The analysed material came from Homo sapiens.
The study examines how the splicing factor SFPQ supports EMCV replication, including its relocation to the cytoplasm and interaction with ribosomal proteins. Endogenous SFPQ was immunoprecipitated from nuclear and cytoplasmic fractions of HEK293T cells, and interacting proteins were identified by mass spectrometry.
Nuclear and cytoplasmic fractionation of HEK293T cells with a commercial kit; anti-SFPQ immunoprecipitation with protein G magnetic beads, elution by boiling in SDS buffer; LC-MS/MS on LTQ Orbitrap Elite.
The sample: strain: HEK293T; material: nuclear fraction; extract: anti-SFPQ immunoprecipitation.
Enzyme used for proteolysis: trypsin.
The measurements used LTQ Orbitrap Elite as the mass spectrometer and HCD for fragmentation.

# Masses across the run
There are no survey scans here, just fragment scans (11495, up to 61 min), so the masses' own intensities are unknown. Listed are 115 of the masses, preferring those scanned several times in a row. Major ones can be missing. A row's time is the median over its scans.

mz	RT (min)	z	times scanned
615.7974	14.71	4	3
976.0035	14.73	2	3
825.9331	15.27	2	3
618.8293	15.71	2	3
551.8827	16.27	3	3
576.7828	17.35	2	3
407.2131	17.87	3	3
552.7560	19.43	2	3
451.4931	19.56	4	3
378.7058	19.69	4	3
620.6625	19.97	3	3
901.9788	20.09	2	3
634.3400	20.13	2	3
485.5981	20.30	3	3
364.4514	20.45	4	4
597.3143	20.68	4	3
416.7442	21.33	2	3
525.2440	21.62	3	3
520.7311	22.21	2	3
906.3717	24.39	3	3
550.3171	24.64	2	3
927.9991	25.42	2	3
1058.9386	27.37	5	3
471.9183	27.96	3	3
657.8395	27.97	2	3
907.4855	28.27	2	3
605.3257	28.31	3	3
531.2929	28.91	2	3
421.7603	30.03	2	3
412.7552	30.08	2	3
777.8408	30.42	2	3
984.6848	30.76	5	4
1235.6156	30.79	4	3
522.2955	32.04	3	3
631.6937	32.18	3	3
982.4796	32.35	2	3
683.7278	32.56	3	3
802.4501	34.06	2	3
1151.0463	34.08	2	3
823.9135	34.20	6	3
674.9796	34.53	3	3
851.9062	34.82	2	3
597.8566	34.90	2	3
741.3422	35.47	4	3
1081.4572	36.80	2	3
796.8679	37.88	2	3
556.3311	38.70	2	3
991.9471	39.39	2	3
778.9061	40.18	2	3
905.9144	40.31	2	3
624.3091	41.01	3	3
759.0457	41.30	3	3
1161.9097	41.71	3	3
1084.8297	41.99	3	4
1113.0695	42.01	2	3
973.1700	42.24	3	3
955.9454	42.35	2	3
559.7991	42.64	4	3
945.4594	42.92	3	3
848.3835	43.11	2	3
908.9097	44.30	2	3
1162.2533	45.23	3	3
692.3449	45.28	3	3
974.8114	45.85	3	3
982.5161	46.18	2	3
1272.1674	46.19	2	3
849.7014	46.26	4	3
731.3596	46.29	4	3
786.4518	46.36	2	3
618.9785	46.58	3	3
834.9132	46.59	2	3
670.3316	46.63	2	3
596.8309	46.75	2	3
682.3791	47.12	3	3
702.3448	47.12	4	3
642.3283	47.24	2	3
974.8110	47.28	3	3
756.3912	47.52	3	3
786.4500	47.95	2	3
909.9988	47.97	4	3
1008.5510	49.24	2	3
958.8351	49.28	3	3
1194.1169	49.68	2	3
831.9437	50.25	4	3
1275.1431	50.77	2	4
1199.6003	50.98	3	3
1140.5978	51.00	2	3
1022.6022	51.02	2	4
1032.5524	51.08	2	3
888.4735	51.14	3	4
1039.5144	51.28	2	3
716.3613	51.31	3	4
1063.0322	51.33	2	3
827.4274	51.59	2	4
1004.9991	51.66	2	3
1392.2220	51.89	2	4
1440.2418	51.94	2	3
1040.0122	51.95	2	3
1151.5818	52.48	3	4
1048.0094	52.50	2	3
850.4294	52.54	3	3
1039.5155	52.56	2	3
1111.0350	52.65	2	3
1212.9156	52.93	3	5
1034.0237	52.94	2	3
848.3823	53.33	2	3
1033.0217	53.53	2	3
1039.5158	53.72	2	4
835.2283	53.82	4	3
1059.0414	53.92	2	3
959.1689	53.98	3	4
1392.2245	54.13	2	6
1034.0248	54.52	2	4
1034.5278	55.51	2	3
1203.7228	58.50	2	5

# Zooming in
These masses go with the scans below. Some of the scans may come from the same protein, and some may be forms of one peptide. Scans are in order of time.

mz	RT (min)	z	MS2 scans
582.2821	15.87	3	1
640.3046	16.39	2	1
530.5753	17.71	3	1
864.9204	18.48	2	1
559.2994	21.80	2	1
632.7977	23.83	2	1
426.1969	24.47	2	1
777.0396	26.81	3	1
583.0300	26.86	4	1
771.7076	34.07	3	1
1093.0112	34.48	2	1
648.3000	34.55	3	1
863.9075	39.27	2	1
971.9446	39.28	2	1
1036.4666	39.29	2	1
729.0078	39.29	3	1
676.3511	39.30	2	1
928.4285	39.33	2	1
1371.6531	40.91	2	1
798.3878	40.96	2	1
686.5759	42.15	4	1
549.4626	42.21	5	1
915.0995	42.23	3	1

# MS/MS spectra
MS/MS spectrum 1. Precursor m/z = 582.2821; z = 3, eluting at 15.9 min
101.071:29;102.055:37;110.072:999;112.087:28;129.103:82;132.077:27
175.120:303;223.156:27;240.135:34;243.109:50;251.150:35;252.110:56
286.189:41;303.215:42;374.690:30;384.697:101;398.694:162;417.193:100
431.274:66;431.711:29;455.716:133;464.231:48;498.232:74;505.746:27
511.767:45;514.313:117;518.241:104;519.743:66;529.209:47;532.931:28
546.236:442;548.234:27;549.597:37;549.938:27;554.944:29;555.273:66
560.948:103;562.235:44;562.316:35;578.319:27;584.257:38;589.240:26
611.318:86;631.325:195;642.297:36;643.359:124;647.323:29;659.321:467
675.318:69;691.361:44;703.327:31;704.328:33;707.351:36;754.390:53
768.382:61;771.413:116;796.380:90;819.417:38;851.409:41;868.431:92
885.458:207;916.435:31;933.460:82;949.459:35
Ranked matches:
1) RMEELHNQEM[Oxidation]QKR [high, 99%]
Protein: Splicing factor, proline- and glutamine-rich (SFPQ, P23246)
Interpreted peaks: y1 175.12, y2 303.22, y3 431.27, y5 707.35, y7 949.46, b3 417.19, b4 546.24, b5 659.32, b6 796.38, b6^2 398.69, b7^2 455.72, b8^2 519.74, y2-17 286.19, y4-64 514.31, y5-64 643.36, y6-64 771.41, y7-64 885.46, b4-17 529.21, b5-17 642.30, a4 518.24, a5 631.33, a6 768.38, parent-64^3 560.95, LH-28 internal 223.16, NQ internal 243.11, LH internal 251.15, HN internal 252.11, imm Q 101.07, imm E 102.06, imm H 110.07, imm R-17 112.09

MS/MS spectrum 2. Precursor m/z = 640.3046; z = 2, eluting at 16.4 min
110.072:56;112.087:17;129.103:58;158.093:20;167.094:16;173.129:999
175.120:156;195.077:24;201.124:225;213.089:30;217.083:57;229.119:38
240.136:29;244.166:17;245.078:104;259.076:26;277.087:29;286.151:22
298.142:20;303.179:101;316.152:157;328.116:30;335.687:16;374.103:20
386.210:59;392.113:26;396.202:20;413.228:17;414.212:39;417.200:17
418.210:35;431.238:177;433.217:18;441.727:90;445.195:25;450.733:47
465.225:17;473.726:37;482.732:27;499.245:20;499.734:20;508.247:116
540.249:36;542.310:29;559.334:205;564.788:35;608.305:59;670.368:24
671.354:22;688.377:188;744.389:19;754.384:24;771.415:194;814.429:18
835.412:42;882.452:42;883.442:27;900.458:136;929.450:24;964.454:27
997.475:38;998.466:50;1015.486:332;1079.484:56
Ranked matches:
1) SLDEM[Oxidation]EKQQR [high, 99%]
Protein: Splicing factor, proline- and glutamine-rich (SFPQ, P23246)
Interpreted peaks: y1 175.12, y2 303.18, y3 431.24, y4 559.33, y5 688.38, y6 835.41, y6^2 418.21, y7 964.45, y7^2 482.73, y8 1079.48, y8^2 540.25, b2 201.12, b3 316.15, b4 445.20, y1-17 158.09, y2-17 286.15, y3-18 413.23, y3-17 414.21, y4-17 542.31, y5-18 670.37, y5-17 671.35, y5-18^2 335.69, y6-64 771.42, y6-64^2 386.21, y7-64 900.46, y7-64^2 450.73, y7-18^2 473.73, y8-64 1015.49, y8-64^2 508.25, b3-18 298.14, a2 173.13, a4 417.20, parent-64^2 608.31, DE-28 internal 217.08, LD internal 229.12, DE internal 245.08, EM[Oxidation]-18 internal 259.08, EM[Oxidation] internal 277.09, DEM[Oxidation]-18 internal 374.10, DEM[Oxidation] internal 392.11, imm R-17 112.09

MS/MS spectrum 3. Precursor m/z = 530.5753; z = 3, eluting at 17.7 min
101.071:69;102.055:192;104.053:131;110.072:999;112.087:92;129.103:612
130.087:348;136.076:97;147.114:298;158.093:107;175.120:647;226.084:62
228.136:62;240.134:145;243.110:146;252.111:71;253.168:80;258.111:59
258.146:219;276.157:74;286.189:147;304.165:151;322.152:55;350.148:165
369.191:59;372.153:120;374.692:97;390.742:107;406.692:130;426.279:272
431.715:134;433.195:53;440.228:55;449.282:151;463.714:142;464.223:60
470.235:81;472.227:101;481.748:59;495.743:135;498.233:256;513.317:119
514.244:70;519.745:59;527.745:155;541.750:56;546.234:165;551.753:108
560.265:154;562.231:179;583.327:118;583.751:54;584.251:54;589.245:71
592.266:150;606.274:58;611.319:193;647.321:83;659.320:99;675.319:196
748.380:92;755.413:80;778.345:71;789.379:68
Ranked matches:
1) RM[Oxidation]EELHNQEMQ[Deamidated]K [high, 99%]
Protein: Splicing factor, proline- and glutamine-rich (SFPQ, P23246)
Interpreted peaks: y1 147.11, y2 276.16, y6 778.35, b4 562.23, b5 675.32, b6^2 406.69, b7^2 463.71, b8^2 527.75, b9^2 592.27, y1-18 129.10, y1-17 130.09, y2-18 258.15, b3-64 369.19, b4-64 498.23, b5-64 611.32, b6-64 748.38, b9-17^2 583.75, a5 647.32, NQE internal 372.15, imm Q 101.07, imm E 102.06, imm M 104.05, imm H 110.07, imm R-17 112.09, b9-17^2+i 584.25

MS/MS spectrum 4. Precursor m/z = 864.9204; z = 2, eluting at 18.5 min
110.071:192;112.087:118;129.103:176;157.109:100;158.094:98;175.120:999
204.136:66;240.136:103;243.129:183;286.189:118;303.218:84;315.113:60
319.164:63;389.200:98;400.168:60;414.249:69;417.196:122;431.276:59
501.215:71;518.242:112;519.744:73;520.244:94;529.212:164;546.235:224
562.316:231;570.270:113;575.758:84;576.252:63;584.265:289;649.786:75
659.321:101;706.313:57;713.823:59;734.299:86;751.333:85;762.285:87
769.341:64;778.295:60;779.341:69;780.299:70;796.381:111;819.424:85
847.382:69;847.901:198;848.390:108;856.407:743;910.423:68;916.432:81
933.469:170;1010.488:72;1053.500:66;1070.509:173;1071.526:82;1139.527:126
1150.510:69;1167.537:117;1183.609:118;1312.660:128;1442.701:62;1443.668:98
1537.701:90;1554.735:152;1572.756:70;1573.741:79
Against scan 1, this peptide measures about 16.00 Da lighter. The peaks in common include scan 1's b3, b4, b5, b6, b8^2, y1, y2 and y3. Shifted by that mass: scan 1's y7 to 933.47.
Ranked matches:
1) RMEELHNQEMQKR [high, 99%]
Protein: Splicing factor, proline- and glutamine-rich (SFPQ, P23246)
Interpreted peaks: y1 175.12, y2 303.22, y3 431.28, y4 562.32, y6 819.42, y7 933.47, y8 1070.51, y9 1183.61, y10 1312.66, y12 1572.76, b3 417.20, b4 546.24, b5 659.32, b6 796.38, b7 910.42, b8^2 519.74, b9 1167.54, b9^2 584.27, b10^2 649.79, b11^2 713.82, b12 1554.74, y1-18 157.11, y1-17 158.09, y2-17 286.19, y3-17 414.25, y7-17 916.43, y8-17 1053.50, b3-17 400.17, b4-17 529.21, b6-17 779.34, b9-17 1150.51, b9-17^2 575.76, b12-17 1537.70, b12-17^2 769.34, a3 389.20, a4 518.24, parent-17^2 856.41, imm H 110.07, imm R-17 112.09, b8^2+i 520.24

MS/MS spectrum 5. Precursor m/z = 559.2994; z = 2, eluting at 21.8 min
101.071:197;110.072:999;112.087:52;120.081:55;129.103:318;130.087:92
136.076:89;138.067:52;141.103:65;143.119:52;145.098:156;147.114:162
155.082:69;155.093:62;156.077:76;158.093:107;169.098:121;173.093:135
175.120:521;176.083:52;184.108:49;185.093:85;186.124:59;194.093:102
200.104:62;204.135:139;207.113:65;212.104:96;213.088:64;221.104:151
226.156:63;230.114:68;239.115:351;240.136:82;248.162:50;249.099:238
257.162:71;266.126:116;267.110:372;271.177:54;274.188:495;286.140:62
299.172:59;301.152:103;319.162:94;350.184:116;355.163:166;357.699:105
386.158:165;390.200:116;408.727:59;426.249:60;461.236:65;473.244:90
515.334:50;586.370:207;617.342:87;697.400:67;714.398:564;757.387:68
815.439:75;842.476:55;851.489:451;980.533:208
Ranked matches:
1) HEHQANLLR [high, 99%]
Protein: Splicing factor, proline- and glutamine-rich (SFPQ, P23246)
Interpreted peaks: y1 175.12, y4 515.33, y5 586.37, y7 851.49, y7^2 426.25, y8 980.53, b2 267.11, y1-17 158.09, y2-17 271.18, y6-17 697.40, b2-18 249.10, b3-18 386.16, a2 239.12, QA internal 200.10, HQ internal 266.13, ANL internal 299.17, imm Q 101.07, imm H 110.07, imm R-17 112.09

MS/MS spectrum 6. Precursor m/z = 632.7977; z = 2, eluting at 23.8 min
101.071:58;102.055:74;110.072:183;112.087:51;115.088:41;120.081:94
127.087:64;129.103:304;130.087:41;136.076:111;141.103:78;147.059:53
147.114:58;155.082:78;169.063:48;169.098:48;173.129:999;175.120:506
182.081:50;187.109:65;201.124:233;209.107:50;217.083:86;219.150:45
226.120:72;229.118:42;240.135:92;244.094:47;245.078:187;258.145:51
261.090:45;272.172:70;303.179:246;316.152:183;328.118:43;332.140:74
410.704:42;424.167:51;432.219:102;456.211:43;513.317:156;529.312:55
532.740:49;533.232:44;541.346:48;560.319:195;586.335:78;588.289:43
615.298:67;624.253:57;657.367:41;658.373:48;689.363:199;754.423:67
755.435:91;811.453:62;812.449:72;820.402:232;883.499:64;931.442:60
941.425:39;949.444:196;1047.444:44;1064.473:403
Against scan 2, this peptide measures about 15.01 Da lighter. Recurring here: scan 2's b2, b3, y1 and y2. Moved by the same mass, divided by the ion's charge: scan 2's y6 to 820.40, y6^2 to 410.70, y7 to 949.44, y8 to 1064.47, y8^2 to 532.74.
Ranked matches:
1) SLDEMEKQ[Deamidated]QR [fairly high, 90%]
2) SLDEMEKQQ[Deamidated]R [very low, 5%]
Protein: Splicing factor, proline- and glutamine-rich (SFPQ, P23246)
Interpreted peaks, taking the likeliest candidate: y1 175.12, y2 303.18, y3 432.22, y4 560.32, y5 689.36, y6 820.40, y6^2 410.70, y7 949.44, y8 1064.47, y8^2 532.74, b2 201.12, b3 316.15, y7-18 931.44, y8-17 1047.44, a2 173.13, DE-28 internal 217.08, LD internal 229.12, EK-18 internal 240.14, DE internal 245.08, EK internal 258.15, EM internal 261.09, imm Q 101.07, imm E 102.06, imm R-17 112.09

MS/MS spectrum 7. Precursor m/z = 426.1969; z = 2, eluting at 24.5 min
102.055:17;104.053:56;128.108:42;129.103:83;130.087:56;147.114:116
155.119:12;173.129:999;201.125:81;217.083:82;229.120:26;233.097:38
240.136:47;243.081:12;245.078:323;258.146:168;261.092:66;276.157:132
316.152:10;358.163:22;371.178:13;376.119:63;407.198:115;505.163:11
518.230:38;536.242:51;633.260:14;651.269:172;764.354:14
Relative to scan 6, the neutral mass is about 413.20 Da lighter. The peaks in common include that scan's b2 and b3. Moved by the same mass: that scan's y4 to 147.11 (y1 here), y5 to 276.16 (y2 here), y6 to 407.20 (y3 here), y7 to 536.24 (y4 here), y8 to 651.27 (y5 here).
Ranked matches:
1) SLDEMEK [high, 99%]
Protein: Splicing factor, proline- and glutamine-rich (SFPQ, P23246)
Interpreted peaks: y1 147.11, y2 276.16, y3 407.20, y4 536.24, y5 651.27, y6 764.35, b2 201.13, b3 316.15, y1-18 129.10, y1-17 130.09, y2-18 258.15, y4-18 518.23, y5-18 633.26, a2 173.13, DE-28 internal 217.08, LD internal 229.12, EM-28 internal 233.10, EM-18 internal 243.08, DE internal 245.08, EM internal 261.09, LDE internal 358.16, DEM internal 376.12, DEME internal 505.16, imm E 102.06, imm M 104.05

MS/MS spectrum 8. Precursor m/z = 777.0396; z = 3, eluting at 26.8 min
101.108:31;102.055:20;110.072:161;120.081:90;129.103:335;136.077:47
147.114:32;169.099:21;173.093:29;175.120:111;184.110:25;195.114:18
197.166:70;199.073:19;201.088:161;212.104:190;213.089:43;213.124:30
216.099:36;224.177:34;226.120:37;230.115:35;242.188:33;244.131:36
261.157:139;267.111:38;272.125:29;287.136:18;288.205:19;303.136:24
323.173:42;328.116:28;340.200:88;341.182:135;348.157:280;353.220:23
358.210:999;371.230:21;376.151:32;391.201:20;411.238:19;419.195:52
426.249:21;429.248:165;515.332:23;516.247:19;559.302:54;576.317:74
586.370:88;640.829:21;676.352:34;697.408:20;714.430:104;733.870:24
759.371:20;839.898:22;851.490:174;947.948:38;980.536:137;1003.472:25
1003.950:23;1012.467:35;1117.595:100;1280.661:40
Compared with scan 5, this peptide measures about 1211.51 Da heavier. Shared peaks include that scan's y1, y4, y5, y7, y7^2 and y8.
Ranked matches:
1) KLESEM[Oxidation]EDAYHEHQANLLR [high, 99%]
Protein: Splicing factor, proline- and glutamine-rich (SFPQ, P23246)
Interpreted peaks: y1 175.12, y2 288.21, y4 515.33, y5 586.37, y6 714.43, y7 851.49, y7^2 426.25, y8 980.54, y9 1117.60, y9^2 559.30, y10 1280.66, y10^2 640.83, y11^2 676.35, y12^2 733.87, b2 242.19, b3 371.23, y6-17 697.41, b2-18 224.18, b3-18 353.22, a1 101.11, imm E 102.06, imm H 110.07, imm Y 136.08

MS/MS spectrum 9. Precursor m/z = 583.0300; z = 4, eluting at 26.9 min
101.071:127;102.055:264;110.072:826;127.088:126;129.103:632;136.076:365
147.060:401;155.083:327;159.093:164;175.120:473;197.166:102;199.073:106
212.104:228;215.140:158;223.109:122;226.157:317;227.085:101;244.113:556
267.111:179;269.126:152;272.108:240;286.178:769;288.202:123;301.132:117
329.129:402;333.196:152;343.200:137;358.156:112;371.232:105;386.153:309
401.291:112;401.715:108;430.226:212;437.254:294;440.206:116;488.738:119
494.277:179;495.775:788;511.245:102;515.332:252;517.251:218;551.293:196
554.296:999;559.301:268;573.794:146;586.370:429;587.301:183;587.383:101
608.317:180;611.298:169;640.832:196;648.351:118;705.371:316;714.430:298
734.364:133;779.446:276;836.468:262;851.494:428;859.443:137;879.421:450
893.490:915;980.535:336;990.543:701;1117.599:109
Same neutral mass as scan 8, at another charge and at about the same time. The peaks in common include scan 8's y4, y5, y6, y7, y8, y9, y9^2 and y10^2.
Ranked matches:
1) KLESEM[Oxidation]EDAYHEHQANLLR [high, 99%]
Protein: Splicing factor, proline- and glutamine-rich (SFPQ, P23246)
Interpreted peaks: y1 175.12, y2 288.20, y3 401.29, y4 515.33, y5 586.37, y6 714.43, y7 851.49, y8 980.54, y9 1117.60, y9^2 559.30, y10^2 640.83, b3 371.23, b5 587.30, imm Q 101.07, imm E 102.06, imm H 110.07, imm Y 136.08

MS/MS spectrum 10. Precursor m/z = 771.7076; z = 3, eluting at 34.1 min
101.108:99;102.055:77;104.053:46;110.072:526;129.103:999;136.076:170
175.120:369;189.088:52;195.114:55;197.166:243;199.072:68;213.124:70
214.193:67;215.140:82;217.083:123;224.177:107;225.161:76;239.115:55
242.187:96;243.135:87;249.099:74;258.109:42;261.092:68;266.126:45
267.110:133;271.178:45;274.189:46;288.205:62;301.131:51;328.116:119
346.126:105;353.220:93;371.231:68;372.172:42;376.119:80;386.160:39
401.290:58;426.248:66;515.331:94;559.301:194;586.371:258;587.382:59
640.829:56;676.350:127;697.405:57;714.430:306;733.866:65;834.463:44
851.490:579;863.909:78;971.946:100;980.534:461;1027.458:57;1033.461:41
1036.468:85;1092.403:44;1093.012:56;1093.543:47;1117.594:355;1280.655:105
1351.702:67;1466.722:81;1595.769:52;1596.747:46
Compared with scan 9, the neutral mass is about 15.99 Da lighter. Shared peaks include scan 9's y4, y5, y6, y7, y8, y9, y9^2 and y10^2.
Ranked matches:
1) KLESEMEDAYHEHQANLLR [high, 99%]
Protein: Splicing factor, proline- and glutamine-rich (SFPQ, P23246)
Interpreted peaks: y1 175.12, y2 288.21, y3 401.29, y4 515.33, y5 586.37, y6 714.43, y7 851.49, y7^2 426.25, y8 980.53, y9 1117.59, y9^2 559.30, y10 1280.66, y10^2 640.83, y11 1351.70, y11^2 676.35, y12 1466.72, y12^2 733.87, y13 1595.77, y14^2 863.91, y16^2 971.95, y17^2 1036.47, y18^2 1093.01, b2 242.19, b3 371.23, b9 1033.46, y2-17 271.18, y6-17 697.41, y7-17 834.46, y17-18^2 1027.46, b2-18 224.18, b2-17 225.16, b3-18 353.22, a1 101.11, a2 214.19, ES-28 internal 189.09, ES-18 internal 199.07, LE-28 internal 215.14, ES internal 217.08, HE-28 internal 239.12, LE internal 243.14, HE-18 internal 249.10, EM internal 261.09, HQ internal 266.13, HE internal 267.11, YH internal 301.13, ESE-18 internal 328.12, ESE internal 346.13, AYH internal 372.17, MED internal 376.12, imm E 102.06, imm M 104.05, imm H 110.07, imm Y 136.08

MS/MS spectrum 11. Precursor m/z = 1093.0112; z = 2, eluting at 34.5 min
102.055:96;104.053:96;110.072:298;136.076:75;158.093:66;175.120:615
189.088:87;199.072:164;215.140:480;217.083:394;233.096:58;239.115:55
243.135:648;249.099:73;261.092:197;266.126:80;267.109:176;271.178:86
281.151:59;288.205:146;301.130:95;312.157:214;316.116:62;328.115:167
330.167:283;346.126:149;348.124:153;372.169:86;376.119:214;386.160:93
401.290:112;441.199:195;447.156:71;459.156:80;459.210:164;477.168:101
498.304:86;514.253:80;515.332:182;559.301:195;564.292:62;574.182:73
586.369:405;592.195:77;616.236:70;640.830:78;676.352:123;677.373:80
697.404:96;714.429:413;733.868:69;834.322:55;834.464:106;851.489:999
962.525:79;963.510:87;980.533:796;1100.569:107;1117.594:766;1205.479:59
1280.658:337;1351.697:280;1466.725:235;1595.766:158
Relative to scan 10, the neutral mass is about 128.09 Da lighter. Shared peaks include scan 10's y9^2, y10, y10^2, y11, y11^2, y12, y12^2 and y13. Moved by the same mass: scan 10's b3 to 243.14 (b2 here).
Ranked matches:
1) LESEMEDAYHEHQANLLR [high, 99%]
Protein: Splicing factor, proline- and glutamine-rich (SFPQ, P23246)
Interpreted peaks: y1 175.12, y2 288.21, y3 401.29, y4 515.33, y5 586.37, y6 714.43, y7 851.49, y8 980.53, y9 1117.59, y9^2 559.30, y10 1280.66, y10^2 640.83, y11 1351.70, y11^2 676.35, y12 1466.73, y12^2 733.87, y13 1595.77, b2 243.14, b3 330.17, b4 459.21, b7 834.32, b10 1205.48, y1-17 158.09, y2-17 271.18, y4-17 498.30, y6-17 697.40, y7-17 834.46, y8-18 962.53, y8-17 963.51, y9-17 1100.57, b3-18 312.16, b4-18 441.20, a2 215.14, ES-28 internal 189.09, ES-18 internal 199.07, ES internal 217.08, EM-28 internal 233.10, HE-28 internal 239.12, HE-18 internal 249.10, EM internal 261.09, HQ internal 266.13, HE internal 267.11, YH internal 301.13, EDA internal 316.12, ESE-18 internal 328.12, ESE internal 346.13, SEM internal 348.12, AYH internal 372.17, MED internal 376.12, MEDA internal 447.16, ESEM internal 477.17, imm E 102.06, imm M 104.05, imm H 110.07, imm Y 136.08

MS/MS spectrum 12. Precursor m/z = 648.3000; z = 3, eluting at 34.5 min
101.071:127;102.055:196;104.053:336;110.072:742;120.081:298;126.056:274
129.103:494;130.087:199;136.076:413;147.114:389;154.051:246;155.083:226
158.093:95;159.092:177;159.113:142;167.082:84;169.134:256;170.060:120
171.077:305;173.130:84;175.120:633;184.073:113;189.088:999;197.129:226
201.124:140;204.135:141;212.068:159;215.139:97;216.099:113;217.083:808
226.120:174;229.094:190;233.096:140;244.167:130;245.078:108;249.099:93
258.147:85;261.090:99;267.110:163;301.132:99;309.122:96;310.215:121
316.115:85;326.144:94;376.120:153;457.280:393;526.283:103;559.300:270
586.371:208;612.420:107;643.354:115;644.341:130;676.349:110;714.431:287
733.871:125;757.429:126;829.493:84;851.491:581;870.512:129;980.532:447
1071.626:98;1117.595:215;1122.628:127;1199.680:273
Compared with scan 11, this peptide measures about 242.13 Da lighter. Shared peaks include that scan's y5, y6, y7, y8, y9, y9^2, y11^2 and y12^2. Moved by the same mass: that scan's b4 to 217.08 (b2 here).
Ranked matches:
1) SEMEDAYHEHQANLLR [high, 99%]
Protein: Splicing factor, proline- and glutamine-rich (SFPQ, P23246)
Interpreted peaks: y1 175.12, y5 586.37, y6 714.43, y7 851.49, y8 980.53, y9 1117.60, y9^2 559.30, y11^2 676.35, y12^2 733.87, b2 217.08, y1-17 158.09, a2 189.09, EM-28 internal 233.10, ED internal 245.08, HE-18 internal 249.10, EM internal 261.09, HE internal 267.11, YH internal 301.13, EDA internal 316.12, MED internal 376.12, imm Q 101.07, imm E 102.06, imm M 104.05, imm H 110.07, imm Y 136.08

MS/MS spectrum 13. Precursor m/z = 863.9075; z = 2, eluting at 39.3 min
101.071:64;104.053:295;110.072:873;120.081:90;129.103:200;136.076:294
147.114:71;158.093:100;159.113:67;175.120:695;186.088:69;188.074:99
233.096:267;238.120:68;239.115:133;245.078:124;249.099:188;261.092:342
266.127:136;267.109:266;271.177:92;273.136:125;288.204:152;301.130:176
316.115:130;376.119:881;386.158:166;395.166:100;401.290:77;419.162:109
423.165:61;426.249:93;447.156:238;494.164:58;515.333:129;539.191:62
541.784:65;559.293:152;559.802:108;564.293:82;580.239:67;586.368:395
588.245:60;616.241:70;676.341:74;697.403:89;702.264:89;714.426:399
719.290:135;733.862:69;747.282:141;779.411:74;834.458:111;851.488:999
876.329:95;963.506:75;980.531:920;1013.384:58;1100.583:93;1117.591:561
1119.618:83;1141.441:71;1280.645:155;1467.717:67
Relative to scan 12, the neutral mass is about 216.08 Da lighter. Shared peaks include scan 12's y1, y5, y6, y7, y8, y9, y9^2 and y12^2.
Ranked matches:
1) MEDAYHEHQANLLR [high, 99%]
Protein: Splicing factor, proline- and glutamine-rich (SFPQ, P23246)
Interpreted peaks: y1 175.12, y2 288.20, y3 401.29, y4 515.33, y5 586.37, y6 714.43, y7 851.49, y7^2 426.25, y8 980.53, y9 1117.59, y9^2 559.29, y10 1280.65, y12^2 733.86, b2 261.09, b3 376.12, b4 447.16, b6 747.28, b7 876.33, b8 1013.38, b9 1141.44, y1-17 158.09, y2-17 271.18, y6-17 697.40, y7-17 834.46, y8-17 963.51, a2 233.10, a4 419.16, AN internal 186.09, HE-28 internal 239.12, ED internal 245.08, HE-18 internal 249.10, HQ internal 266.13, HE internal 267.11, YH-28 internal 273.14, YH internal 301.13, EDA internal 316.12, EHQ internal 395.17, imm Q 101.07, imm M 104.05, imm H 110.07, imm Y 136.08

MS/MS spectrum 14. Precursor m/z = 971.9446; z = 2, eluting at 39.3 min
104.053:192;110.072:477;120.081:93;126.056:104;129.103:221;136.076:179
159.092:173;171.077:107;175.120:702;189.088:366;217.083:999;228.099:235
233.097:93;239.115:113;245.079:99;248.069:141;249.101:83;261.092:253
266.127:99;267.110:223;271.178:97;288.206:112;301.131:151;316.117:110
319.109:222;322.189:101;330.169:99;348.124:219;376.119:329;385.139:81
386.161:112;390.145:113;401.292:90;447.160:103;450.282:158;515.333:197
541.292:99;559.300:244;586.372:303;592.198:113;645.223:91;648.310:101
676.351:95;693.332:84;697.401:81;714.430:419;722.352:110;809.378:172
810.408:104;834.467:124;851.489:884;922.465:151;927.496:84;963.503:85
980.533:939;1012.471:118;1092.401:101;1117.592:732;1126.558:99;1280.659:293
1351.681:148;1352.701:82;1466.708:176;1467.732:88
Same neutral mass as scan 12, at another charge, but 5 min later. Recurring here: that scan's y1, y5, y6, y7, y8, y9, y9^2 and y11^2.
Ranked matches:
1) SEMEDAYHEHQANLLR [high, 99%]
Protein: Splicing factor, proline- and glutamine-rich (SFPQ, P23246)
Interpreted peaks: y1 175.12, y2 288.21, y3 401.29, y4 515.33, y5 586.37, y6 714.43, y7 851.49, y8 980.53, y9 1117.59, y9^2 559.30, y10 1280.66, y11^2 676.35, y12 1466.71, b2 217.08, b3 348.12, b5 592.20, b9 1092.40, y2-17 271.18, y6-17 697.40, y7-17 834.47, y8-17 963.50, b6-18 645.22, a2 189.09, EM-28 internal 233.10, HE-28 internal 239.12, ED internal 245.08, HE-18 internal 249.10, EM internal 261.09, HQ internal 266.13, HE internal 267.11, YH internal 301.13, EDA internal 316.12, MED internal 376.12, MEDA internal 447.16, imm M 104.05, imm H 110.07, imm Y 136.08

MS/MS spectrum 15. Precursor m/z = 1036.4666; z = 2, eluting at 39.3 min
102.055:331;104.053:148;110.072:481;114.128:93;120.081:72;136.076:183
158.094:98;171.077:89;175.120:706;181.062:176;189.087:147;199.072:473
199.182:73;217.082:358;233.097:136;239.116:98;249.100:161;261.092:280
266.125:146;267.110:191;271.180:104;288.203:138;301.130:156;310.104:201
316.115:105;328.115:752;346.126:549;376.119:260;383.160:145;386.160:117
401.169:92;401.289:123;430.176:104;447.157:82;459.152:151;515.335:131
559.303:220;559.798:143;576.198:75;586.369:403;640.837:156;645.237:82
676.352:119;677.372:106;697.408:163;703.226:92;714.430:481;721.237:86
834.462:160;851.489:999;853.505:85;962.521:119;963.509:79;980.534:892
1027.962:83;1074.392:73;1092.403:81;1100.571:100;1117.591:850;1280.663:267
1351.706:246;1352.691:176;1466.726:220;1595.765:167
Compared with scan 11, this peptide measures about 113.09 Da lighter. Shared peaks include that scan's y9, y9^2, y10, y10^2, y11, y11^2, y12 and y13. Moved by the same mass: scan 11's b3 to 217.08 (b2 here), b4 to 346.13 (b3 here), b7 to 721.24 (b6 here), b10 to 1092.40 (b9 here).
Ranked matches:
1) ESEMEDAYHEHQANLLR [high, 99%]
Protein: Splicing factor, proline- and glutamine-rich (SFPQ, P23246)
Interpreted peaks: y1 175.12, y2 288.20, y3 401.29, y4 515.34, y5 586.37, y6 714.43, y7 851.49, y8 980.53, y9 1117.59, y9^2 559.30, y10 1280.66, y10^2 640.84, y11 1351.71, y11^2 676.35, y12 1466.73, y13 1595.77, b2 217.08, b3 346.13, b6 721.24, b9 1092.40, y1-17 158.09, y2-17 271.18, y6-17 697.41, y7-17 834.46, y8-18 962.52, y8-17 963.51, y9-17 1100.57, b2-18 199.07, b3-18 328.12, b4-18 459.15, b6-18 703.23, b9-18 1074.39, a1 102.06, a2 189.09, parent-17^2 1027.96, EM-28 internal 233.10, HE-28 internal 239.12, HE-18 internal 249.10, EM internal 261.09, HQ internal 266.13, HE internal 267.11, YH internal 301.13, EDA internal 316.12, MED internal 376.12, YHE internal 430.18, MEDA internal 447.16, imm M 104.05, imm H 110.07, imm Y 136.08

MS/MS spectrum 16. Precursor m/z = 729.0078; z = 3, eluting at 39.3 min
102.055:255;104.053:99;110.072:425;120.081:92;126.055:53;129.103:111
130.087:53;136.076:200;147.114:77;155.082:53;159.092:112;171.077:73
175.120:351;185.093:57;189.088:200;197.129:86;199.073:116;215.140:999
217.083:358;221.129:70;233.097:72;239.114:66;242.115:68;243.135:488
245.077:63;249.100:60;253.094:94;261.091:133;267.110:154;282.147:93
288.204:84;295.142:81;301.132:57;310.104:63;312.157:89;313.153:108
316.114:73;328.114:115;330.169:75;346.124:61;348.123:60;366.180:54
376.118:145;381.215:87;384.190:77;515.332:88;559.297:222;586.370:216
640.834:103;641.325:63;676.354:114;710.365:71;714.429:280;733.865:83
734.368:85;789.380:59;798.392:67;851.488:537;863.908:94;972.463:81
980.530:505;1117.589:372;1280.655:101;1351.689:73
Same neutral mass as scan 11, in a different charge state, but 5 min later. Shared peaks include that scan's y8, y9, y9^2, y10, y10^2, y11, y11^2 and y12^2.
Ranked matches:
1) LESEMEDAYHEHQANLLR [high, 99%]
Protein: Splicing factor, proline- and glutamine-rich (SFPQ, P23246)
Interpreted peaks: y1 175.12, y2 288.20, y4 515.33, y5 586.37, y6 714.43, y7 851.49, y8 980.53, y9 1117.59, y9^2 559.30, y10 1280.66, y10^2 640.83, y11 1351.69, y11^2 676.35, y12^2 733.87, y13^2 798.39, y14^2 863.91, b2 243.14, b3 330.17, y13-18^2 789.38, b3-18 312.16, a2 215.14, ES-28 internal 189.09, ES-18 internal 199.07, ES internal 217.08, EM-28 internal 233.10, HE-28 internal 239.11, ED internal 245.08, HE-18 internal 249.10, EM internal 261.09, HE internal 267.11, YH internal 301.13, EDA internal 316.11, ESE-18 internal 328.11, ESE internal 346.12, SEM internal 348.12, MED internal 376.12, imm E 102.06, imm M 104.05, imm H 110.07, imm Y 136.08, y12^2+i 734.37

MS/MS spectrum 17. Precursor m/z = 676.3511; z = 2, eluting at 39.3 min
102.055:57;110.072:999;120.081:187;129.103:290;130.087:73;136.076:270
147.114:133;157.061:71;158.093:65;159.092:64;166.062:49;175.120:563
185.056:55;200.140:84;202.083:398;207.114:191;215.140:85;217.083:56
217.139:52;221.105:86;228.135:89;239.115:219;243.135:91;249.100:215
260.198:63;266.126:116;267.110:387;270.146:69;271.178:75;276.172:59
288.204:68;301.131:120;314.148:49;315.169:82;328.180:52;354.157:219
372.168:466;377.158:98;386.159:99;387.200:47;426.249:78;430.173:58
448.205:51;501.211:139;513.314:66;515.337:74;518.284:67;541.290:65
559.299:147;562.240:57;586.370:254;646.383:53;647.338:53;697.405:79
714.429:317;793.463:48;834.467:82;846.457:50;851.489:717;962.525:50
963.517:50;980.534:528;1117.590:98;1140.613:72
Relative to scan 5, the neutral mass is about 234.10 Da heavier. The peaks in common include scan 5's y1, y4, y5, y7, y7^2 and y8. Shifted by that mass: scan 5's b2 to 501.21 (b4 here).
Ranked matches:
1) AYHEHQANLLR [high, 99%]
Protein: Splicing factor, proline- and glutamine-rich (SFPQ, P23246)
Interpreted peaks: y1 175.12, y2 288.20, y4 515.34, y5 586.37, y6 714.43, y7 851.49, y7^2 426.25, y8 980.53, y9 1117.59, y9^2 559.30, b3 372.17, b4 501.21, y1-17 158.09, y2-17 271.18, y6-17 697.41, y7-17 834.47, y8-18 962.53, b3-18 354.16, a2 207.11, NL-28 internal 200.14, NL internal 228.14, HE-28 internal 239.12, HE-18 internal 249.10, HQ internal 266.13, HE internal 267.11, YH internal 301.13, QAN internal 314.15, YHE internal 430.17, imm E 102.06, imm H 110.07, imm Y 136.08

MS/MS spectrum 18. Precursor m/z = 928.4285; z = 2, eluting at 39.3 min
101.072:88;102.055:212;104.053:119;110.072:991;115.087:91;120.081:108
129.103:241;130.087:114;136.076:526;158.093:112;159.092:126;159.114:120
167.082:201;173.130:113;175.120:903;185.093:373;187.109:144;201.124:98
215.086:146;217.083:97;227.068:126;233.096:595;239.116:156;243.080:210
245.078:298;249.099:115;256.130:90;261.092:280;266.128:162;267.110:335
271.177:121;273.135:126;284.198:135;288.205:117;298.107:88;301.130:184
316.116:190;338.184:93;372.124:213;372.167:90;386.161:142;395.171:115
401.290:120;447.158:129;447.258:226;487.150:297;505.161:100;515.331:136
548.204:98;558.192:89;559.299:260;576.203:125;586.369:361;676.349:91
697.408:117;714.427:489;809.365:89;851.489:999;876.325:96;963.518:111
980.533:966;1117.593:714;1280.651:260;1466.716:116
Compared with scan 14, this peptide measures about 87.03 Da lighter. Shared peaks include scan 14's y6, y7, y8, y9, y9^2, y10, y11^2 and y12. Moved by the same mass: that scan's b3 to 261.09 (b2 here), b5 to 505.16 (b4 here).
Ranked matches:
1) EMEDAYHEHQANLLR [high, 99%]
Protein: Splicing factor, proline- and glutamine-rich (SFPQ, P23246)
Interpreted peaks: y1 175.12, y2 288.21, y3 401.29, y4 515.33, y5 586.37, y6 714.43, y7 851.49, y8 980.53, y9 1117.59, y9^2 559.30, y10 1280.65, y11^2 676.35, y12 1466.72, b2 261.09, b4 505.16, b5 576.20, b7 876.33, y1-17 158.09, y2-17 271.18, y6-17 697.41, b2-18 243.08, b3-18 372.12, b4-18 487.15, b5-18 558.19, a1 102.06, a2 233.10, a5 548.20, ED-28 internal 217.08, ED-18 internal 227.07, HE-28 internal 239.12, ED internal 245.08, HE-18 internal 249.10, HQ internal 266.13, HE internal 267.11, YH-28 internal 273.14, EDA-18 internal 298.11, YH internal 301.13, EDA internal 316.12, AYH internal 372.17, EHQ internal 395.17, MEDA internal 447.16, imm Q 101.07, imm M 104.05, imm H 110.07, imm Y 136.08

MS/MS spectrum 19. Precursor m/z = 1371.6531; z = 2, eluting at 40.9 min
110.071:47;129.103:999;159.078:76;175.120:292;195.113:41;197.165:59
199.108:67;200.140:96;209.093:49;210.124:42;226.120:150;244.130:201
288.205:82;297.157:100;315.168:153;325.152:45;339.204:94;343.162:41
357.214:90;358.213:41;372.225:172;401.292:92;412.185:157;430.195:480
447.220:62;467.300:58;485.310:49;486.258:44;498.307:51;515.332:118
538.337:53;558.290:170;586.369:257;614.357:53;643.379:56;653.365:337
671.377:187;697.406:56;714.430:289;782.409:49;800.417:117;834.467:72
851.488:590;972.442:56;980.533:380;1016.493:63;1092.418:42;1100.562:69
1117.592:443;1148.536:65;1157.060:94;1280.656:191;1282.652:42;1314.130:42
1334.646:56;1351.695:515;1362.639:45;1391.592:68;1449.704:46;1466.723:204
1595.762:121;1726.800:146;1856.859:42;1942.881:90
Relative to scan 10, the neutral mass is about 429.19 Da heavier. Recurring here: that scan's y6, y7, y8, y9, y10, y11, y12 and y13. Moved by the same mass: scan 10's b2 to 671.38 (b6 here), b3 to 800.42 (b7 here).
Ranked matches:
1) DAKDKLESEMEDAYHEHQANLLR [high, 99%]
Protein: Splicing factor, proline- and glutamine-rich (SFPQ, P23246)
Interpreted peaks: y1 175.12, y2 288.21, y3 401.29, y4 515.33, y5 586.37, y6 714.43, y7 851.49, y8 980.53, y9 1117.59, y10 1280.66, y11 1351.70, y12 1466.72, y13 1595.76, y14 1726.80, y16 1942.88, y19^2 1157.06, y22^2 1314.13, b3 315.17, b4 430.20, b5 558.29, b6 671.38, b7 800.42, b9 1016.49, y4-17 498.31, y6-17 697.41, y7-17 834.47, y9-17 1100.56, y12-17 1449.70, y19-17^2 1148.54, b3-18 297.16, b4-18 412.19, b6-18 653.37, b7-18 782.41, a2 159.08, a6 643.38, parent-18^2 1362.64, AK internal 200.14, KD internal 244.13, DKL internal 357.21, KDK internal 372.23, KDKL internal 485.31, DKLE internal 486.26, imm H 110.07

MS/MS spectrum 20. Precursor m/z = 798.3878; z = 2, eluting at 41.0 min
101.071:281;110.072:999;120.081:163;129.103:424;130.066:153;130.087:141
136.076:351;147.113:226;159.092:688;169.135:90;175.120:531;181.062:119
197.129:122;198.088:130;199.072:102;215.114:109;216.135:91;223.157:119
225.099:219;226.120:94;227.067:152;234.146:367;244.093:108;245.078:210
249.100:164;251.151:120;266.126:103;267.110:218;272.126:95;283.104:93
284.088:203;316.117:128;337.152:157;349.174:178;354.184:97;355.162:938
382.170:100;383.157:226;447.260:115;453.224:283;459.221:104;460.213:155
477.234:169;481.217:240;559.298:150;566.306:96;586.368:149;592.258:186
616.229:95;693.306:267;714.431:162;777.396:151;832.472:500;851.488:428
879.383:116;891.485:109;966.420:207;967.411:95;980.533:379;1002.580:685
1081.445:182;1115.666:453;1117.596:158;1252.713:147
Against scan 13, the neutral mass is about 131.04 Da lighter. Shared peaks include scan 13's y1, y5, y6, y7, y8, y9 and y9^2. Moved by the same mass: that scan's b3 to 245.08 (b2 here), b4 to 316.12 (b3 here), b6 to 616.23 (b5 here).
Ranked matches:
1) EDAYHEHQANLLR [high, 99%]
Protein: Splicing factor, proline- and glutamine-rich (SFPQ, P23246)
Interpreted peaks: y1 175.12, y5 586.37, y6 714.43, y7 851.49, y8 980.53, y9 1117.60, y9^2 559.30, b2 245.08, b3 316.12, b5 616.23, b9 1081.45, b2-18 227.07, imm Q 101.07, imm H 110.07, imm Y 136.08

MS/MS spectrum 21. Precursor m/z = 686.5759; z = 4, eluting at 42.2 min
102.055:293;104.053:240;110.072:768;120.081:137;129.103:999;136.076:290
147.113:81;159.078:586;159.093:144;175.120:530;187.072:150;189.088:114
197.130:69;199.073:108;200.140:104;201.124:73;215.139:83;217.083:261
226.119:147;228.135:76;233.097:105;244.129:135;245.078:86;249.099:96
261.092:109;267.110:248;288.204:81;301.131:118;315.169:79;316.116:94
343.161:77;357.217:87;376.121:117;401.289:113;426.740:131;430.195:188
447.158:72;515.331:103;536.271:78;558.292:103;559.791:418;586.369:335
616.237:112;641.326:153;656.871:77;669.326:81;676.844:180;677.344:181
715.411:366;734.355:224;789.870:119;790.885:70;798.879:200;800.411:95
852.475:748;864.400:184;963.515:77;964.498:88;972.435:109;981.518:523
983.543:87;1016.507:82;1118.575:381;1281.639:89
Compared with scan 19, the neutral mass is about 0.98 Da heavier. Recurring here: scan 19's b4, b5, b7, y1, y2, y3, y4 and y5. Shifted by that mass: that scan's y6 to 715.41, y7 to 852.48, y8 to 981.52, y9 to 1118.58, y10 to 1281.64.
Ranked matches:
1) DAKDKLESEMEDAYHEHQ[Deamidated]ANLLR [high, 99%]
Protein: Splicing factor, proline- and glutamine-rich (SFPQ, P23246)
Interpreted peaks: y1 175.12, y2 288.20, y3 401.29, y4 515.33, y5 586.37, y6 715.41, y7 852.48, y7^2 426.74, y8 981.52, y9 1118.58, y9^2 559.79, y10 1281.64, y10^2 641.33, y11^2 676.84, y12^2 734.36, y13^2 798.88, y14^2 864.40, y16^2 972.44, b2 187.07, b3 315.17, b4 430.20, b5 558.29, b7 800.41, y8-18 963.52, y8-17 964.50, y13-18^2 789.87, a2 159.08, ES-28 internal 189.09, ES-18 internal 199.07, AK internal 200.14, ES internal 217.08, NL internal 228.14, EM-28 internal 233.10, KD internal 244.13, ED internal 245.08, HE-18 internal 249.10, EM internal 261.09, HE internal 267.11, YH internal 301.13, EDA internal 316.12, DKL internal 357.22, MED internal 376.12, MEDA internal 447.16, imm E 102.06, imm M 104.05, imm H 110.07, imm Y 136.08, y11^2+i 677.34

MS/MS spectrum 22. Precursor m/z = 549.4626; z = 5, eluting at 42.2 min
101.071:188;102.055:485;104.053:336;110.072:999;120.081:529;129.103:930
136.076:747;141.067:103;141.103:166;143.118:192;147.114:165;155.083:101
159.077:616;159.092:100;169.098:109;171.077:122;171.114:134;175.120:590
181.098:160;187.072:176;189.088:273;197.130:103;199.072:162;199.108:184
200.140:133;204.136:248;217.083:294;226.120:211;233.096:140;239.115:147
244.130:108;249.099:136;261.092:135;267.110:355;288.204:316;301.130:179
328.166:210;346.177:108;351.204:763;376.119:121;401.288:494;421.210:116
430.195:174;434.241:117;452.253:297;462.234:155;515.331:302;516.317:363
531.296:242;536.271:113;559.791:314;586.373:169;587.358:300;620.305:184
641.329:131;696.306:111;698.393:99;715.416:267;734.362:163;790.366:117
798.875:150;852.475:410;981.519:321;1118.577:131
The same neutral mass as scan 21, in a different charge state and at about the same time. A modification may sit on another residue here, which would move the fragments between the two sites. Recurring here: scan 21's y6, y7, y8, y9, y9^2, y10^2, y12^2 and y13^2.
Ranked matches:
1) DAKDKLESEMEDAYHEHQAN[Deamidated]LLR [fairly high, 90%]
2) DAKDKLESEMEDAYHEHQ[Deamidated]ANLLR [very low, 5%]
Protein: Splicing factor, proline- and glutamine-rich (SFPQ, P23246)
Interpreted peaks, taking the likeliest candidate: y1 175.12, y2 288.20, y3 401.29, y4 516.32, y5 587.36, y6 715.42, y7 852.48, y8 981.52, y9 1118.58, y9^2 559.79, y10^2 641.33, y12^2 734.36, y13^2 798.88, b2 187.07, b4 430.20, b12^2 696.31, y6-17 698.39, y13-17^2 790.37, a2 159.08, ES-28 internal 189.09, ES-18 internal 199.07, AK internal 200.14, ES internal 217.08, EM-28 internal 233.10, HE-28 internal 239.12, KD internal 244.13, HE-18 internal 249.10, EM internal 261.09, HE internal 267.11, YH internal 301.13, MED internal 376.12, imm Q 101.07, imm E 102.06, imm M 104.05, imm H 110.07, imm Y 136.08

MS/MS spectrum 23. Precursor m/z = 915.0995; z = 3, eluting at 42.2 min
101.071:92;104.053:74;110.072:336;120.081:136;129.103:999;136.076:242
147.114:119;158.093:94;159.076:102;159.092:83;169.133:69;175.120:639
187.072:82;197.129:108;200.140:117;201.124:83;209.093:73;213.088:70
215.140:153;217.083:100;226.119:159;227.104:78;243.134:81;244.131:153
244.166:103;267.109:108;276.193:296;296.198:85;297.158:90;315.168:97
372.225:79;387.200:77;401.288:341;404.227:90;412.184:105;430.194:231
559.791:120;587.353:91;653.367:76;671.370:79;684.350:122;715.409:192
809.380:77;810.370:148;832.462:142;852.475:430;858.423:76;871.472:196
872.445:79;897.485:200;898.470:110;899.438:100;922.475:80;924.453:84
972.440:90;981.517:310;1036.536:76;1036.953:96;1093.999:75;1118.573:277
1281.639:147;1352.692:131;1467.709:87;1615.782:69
The same neutral mass as scan 22, at another charge and at about the same time. Recurring here: scan 22's y1, y3, y5, y6, y7, y8, y9 and y9^2.
Ranked matches:
1) DAKDKLESEMEDAYHEHQAN[Deamidated]LLR [high, 98%]
Protein: Splicing factor, proline- and glutamine-rich (SFPQ, P23246)
Interpreted peaks: y1 175.12, y3 401.29, y5 587.35, y6 715.41, y7 852.48, y8 981.52, y9 1118.57, y9^2 559.79, y10 1281.64, y11 1352.69, y12 1467.71, y16^2 972.44, y17^2 1036.95, b2 187.07, b3 315.17, b4 430.19, b6 671.37, y1-17 158.09, b3-18 297.16, b4-18 412.18, b6-18 653.37, a2 159.08, AK internal 200.14, LE-28 internal 215.14, ES internal 217.08, LE internal 243.13, KD internal 244.13, HE internal 267.11, KDK internal 372.23, imm Q 101.07, imm M 104.05, imm H 110.07, imm Y 136.08

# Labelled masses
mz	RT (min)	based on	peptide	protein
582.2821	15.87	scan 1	RMEELHNQEM[Oxidation]QKR	SFPQ
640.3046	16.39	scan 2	SLDEM[Oxidation]EKQQR	SFPQ
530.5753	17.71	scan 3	RM[Oxidation]EELHNQEMQ[Deamidated]K	SFPQ
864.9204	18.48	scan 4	RMEELHNQEMQKR	SFPQ
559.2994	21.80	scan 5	HEHQANLLR	SFPQ
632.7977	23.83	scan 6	SLDEMEKQ[Deamidated]QR (site uncertain)	SFPQ
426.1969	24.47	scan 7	SLDEMEK	SFPQ
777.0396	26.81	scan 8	KLESEM[Oxidation]EDAYHEHQANLLR	SFPQ
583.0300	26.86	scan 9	KLESEM[Oxidation]EDAYHEHQANLLR	SFPQ
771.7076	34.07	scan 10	KLESEMEDAYHEHQANLLR	SFPQ
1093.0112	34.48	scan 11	LESEMEDAYHEHQANLLR	SFPQ
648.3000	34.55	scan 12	SEMEDAYHEHQANLLR	SFPQ
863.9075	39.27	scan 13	MEDAYHEHQANLLR	SFPQ
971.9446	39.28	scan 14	SEMEDAYHEHQANLLR	SFPQ
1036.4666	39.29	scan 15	ESEMEDAYHEHQANLLR	SFPQ
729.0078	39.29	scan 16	LESEMEDAYHEHQANLLR	SFPQ
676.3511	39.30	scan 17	AYHEHQANLLR	SFPQ
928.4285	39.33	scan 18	EMEDAYHEHQANLLR	SFPQ
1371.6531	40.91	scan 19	DAKDKLESEMEDAYHEHQANLLR	SFPQ
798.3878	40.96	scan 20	EDAYHEHQANLLR	SFPQ
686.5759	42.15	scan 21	DAKDKLESEMEDAYHEHQ[Deamidated]ANLLR	SFPQ
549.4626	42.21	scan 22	DAKDKLESEMEDAYHEHQAN[Deamidated]LLR (site uncertain)	SFPQ
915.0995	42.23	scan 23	DAKDKLESEMEDAYHEHQAN[Deamidated]LLR	SFPQ

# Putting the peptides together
- Scans 1, 2, 3, 4, 5, 6, 7, 8, 9, 10, 11, 12, 13, 14, 15, 16, 17, 18, 19, 20, 21, 22 and 23: 14 peptides of Splicing factor, proline- and glutamine-rich (SFPQ, P23246). These scans cover residues 496-505, 514-536 and 548-560 of its 707 residues.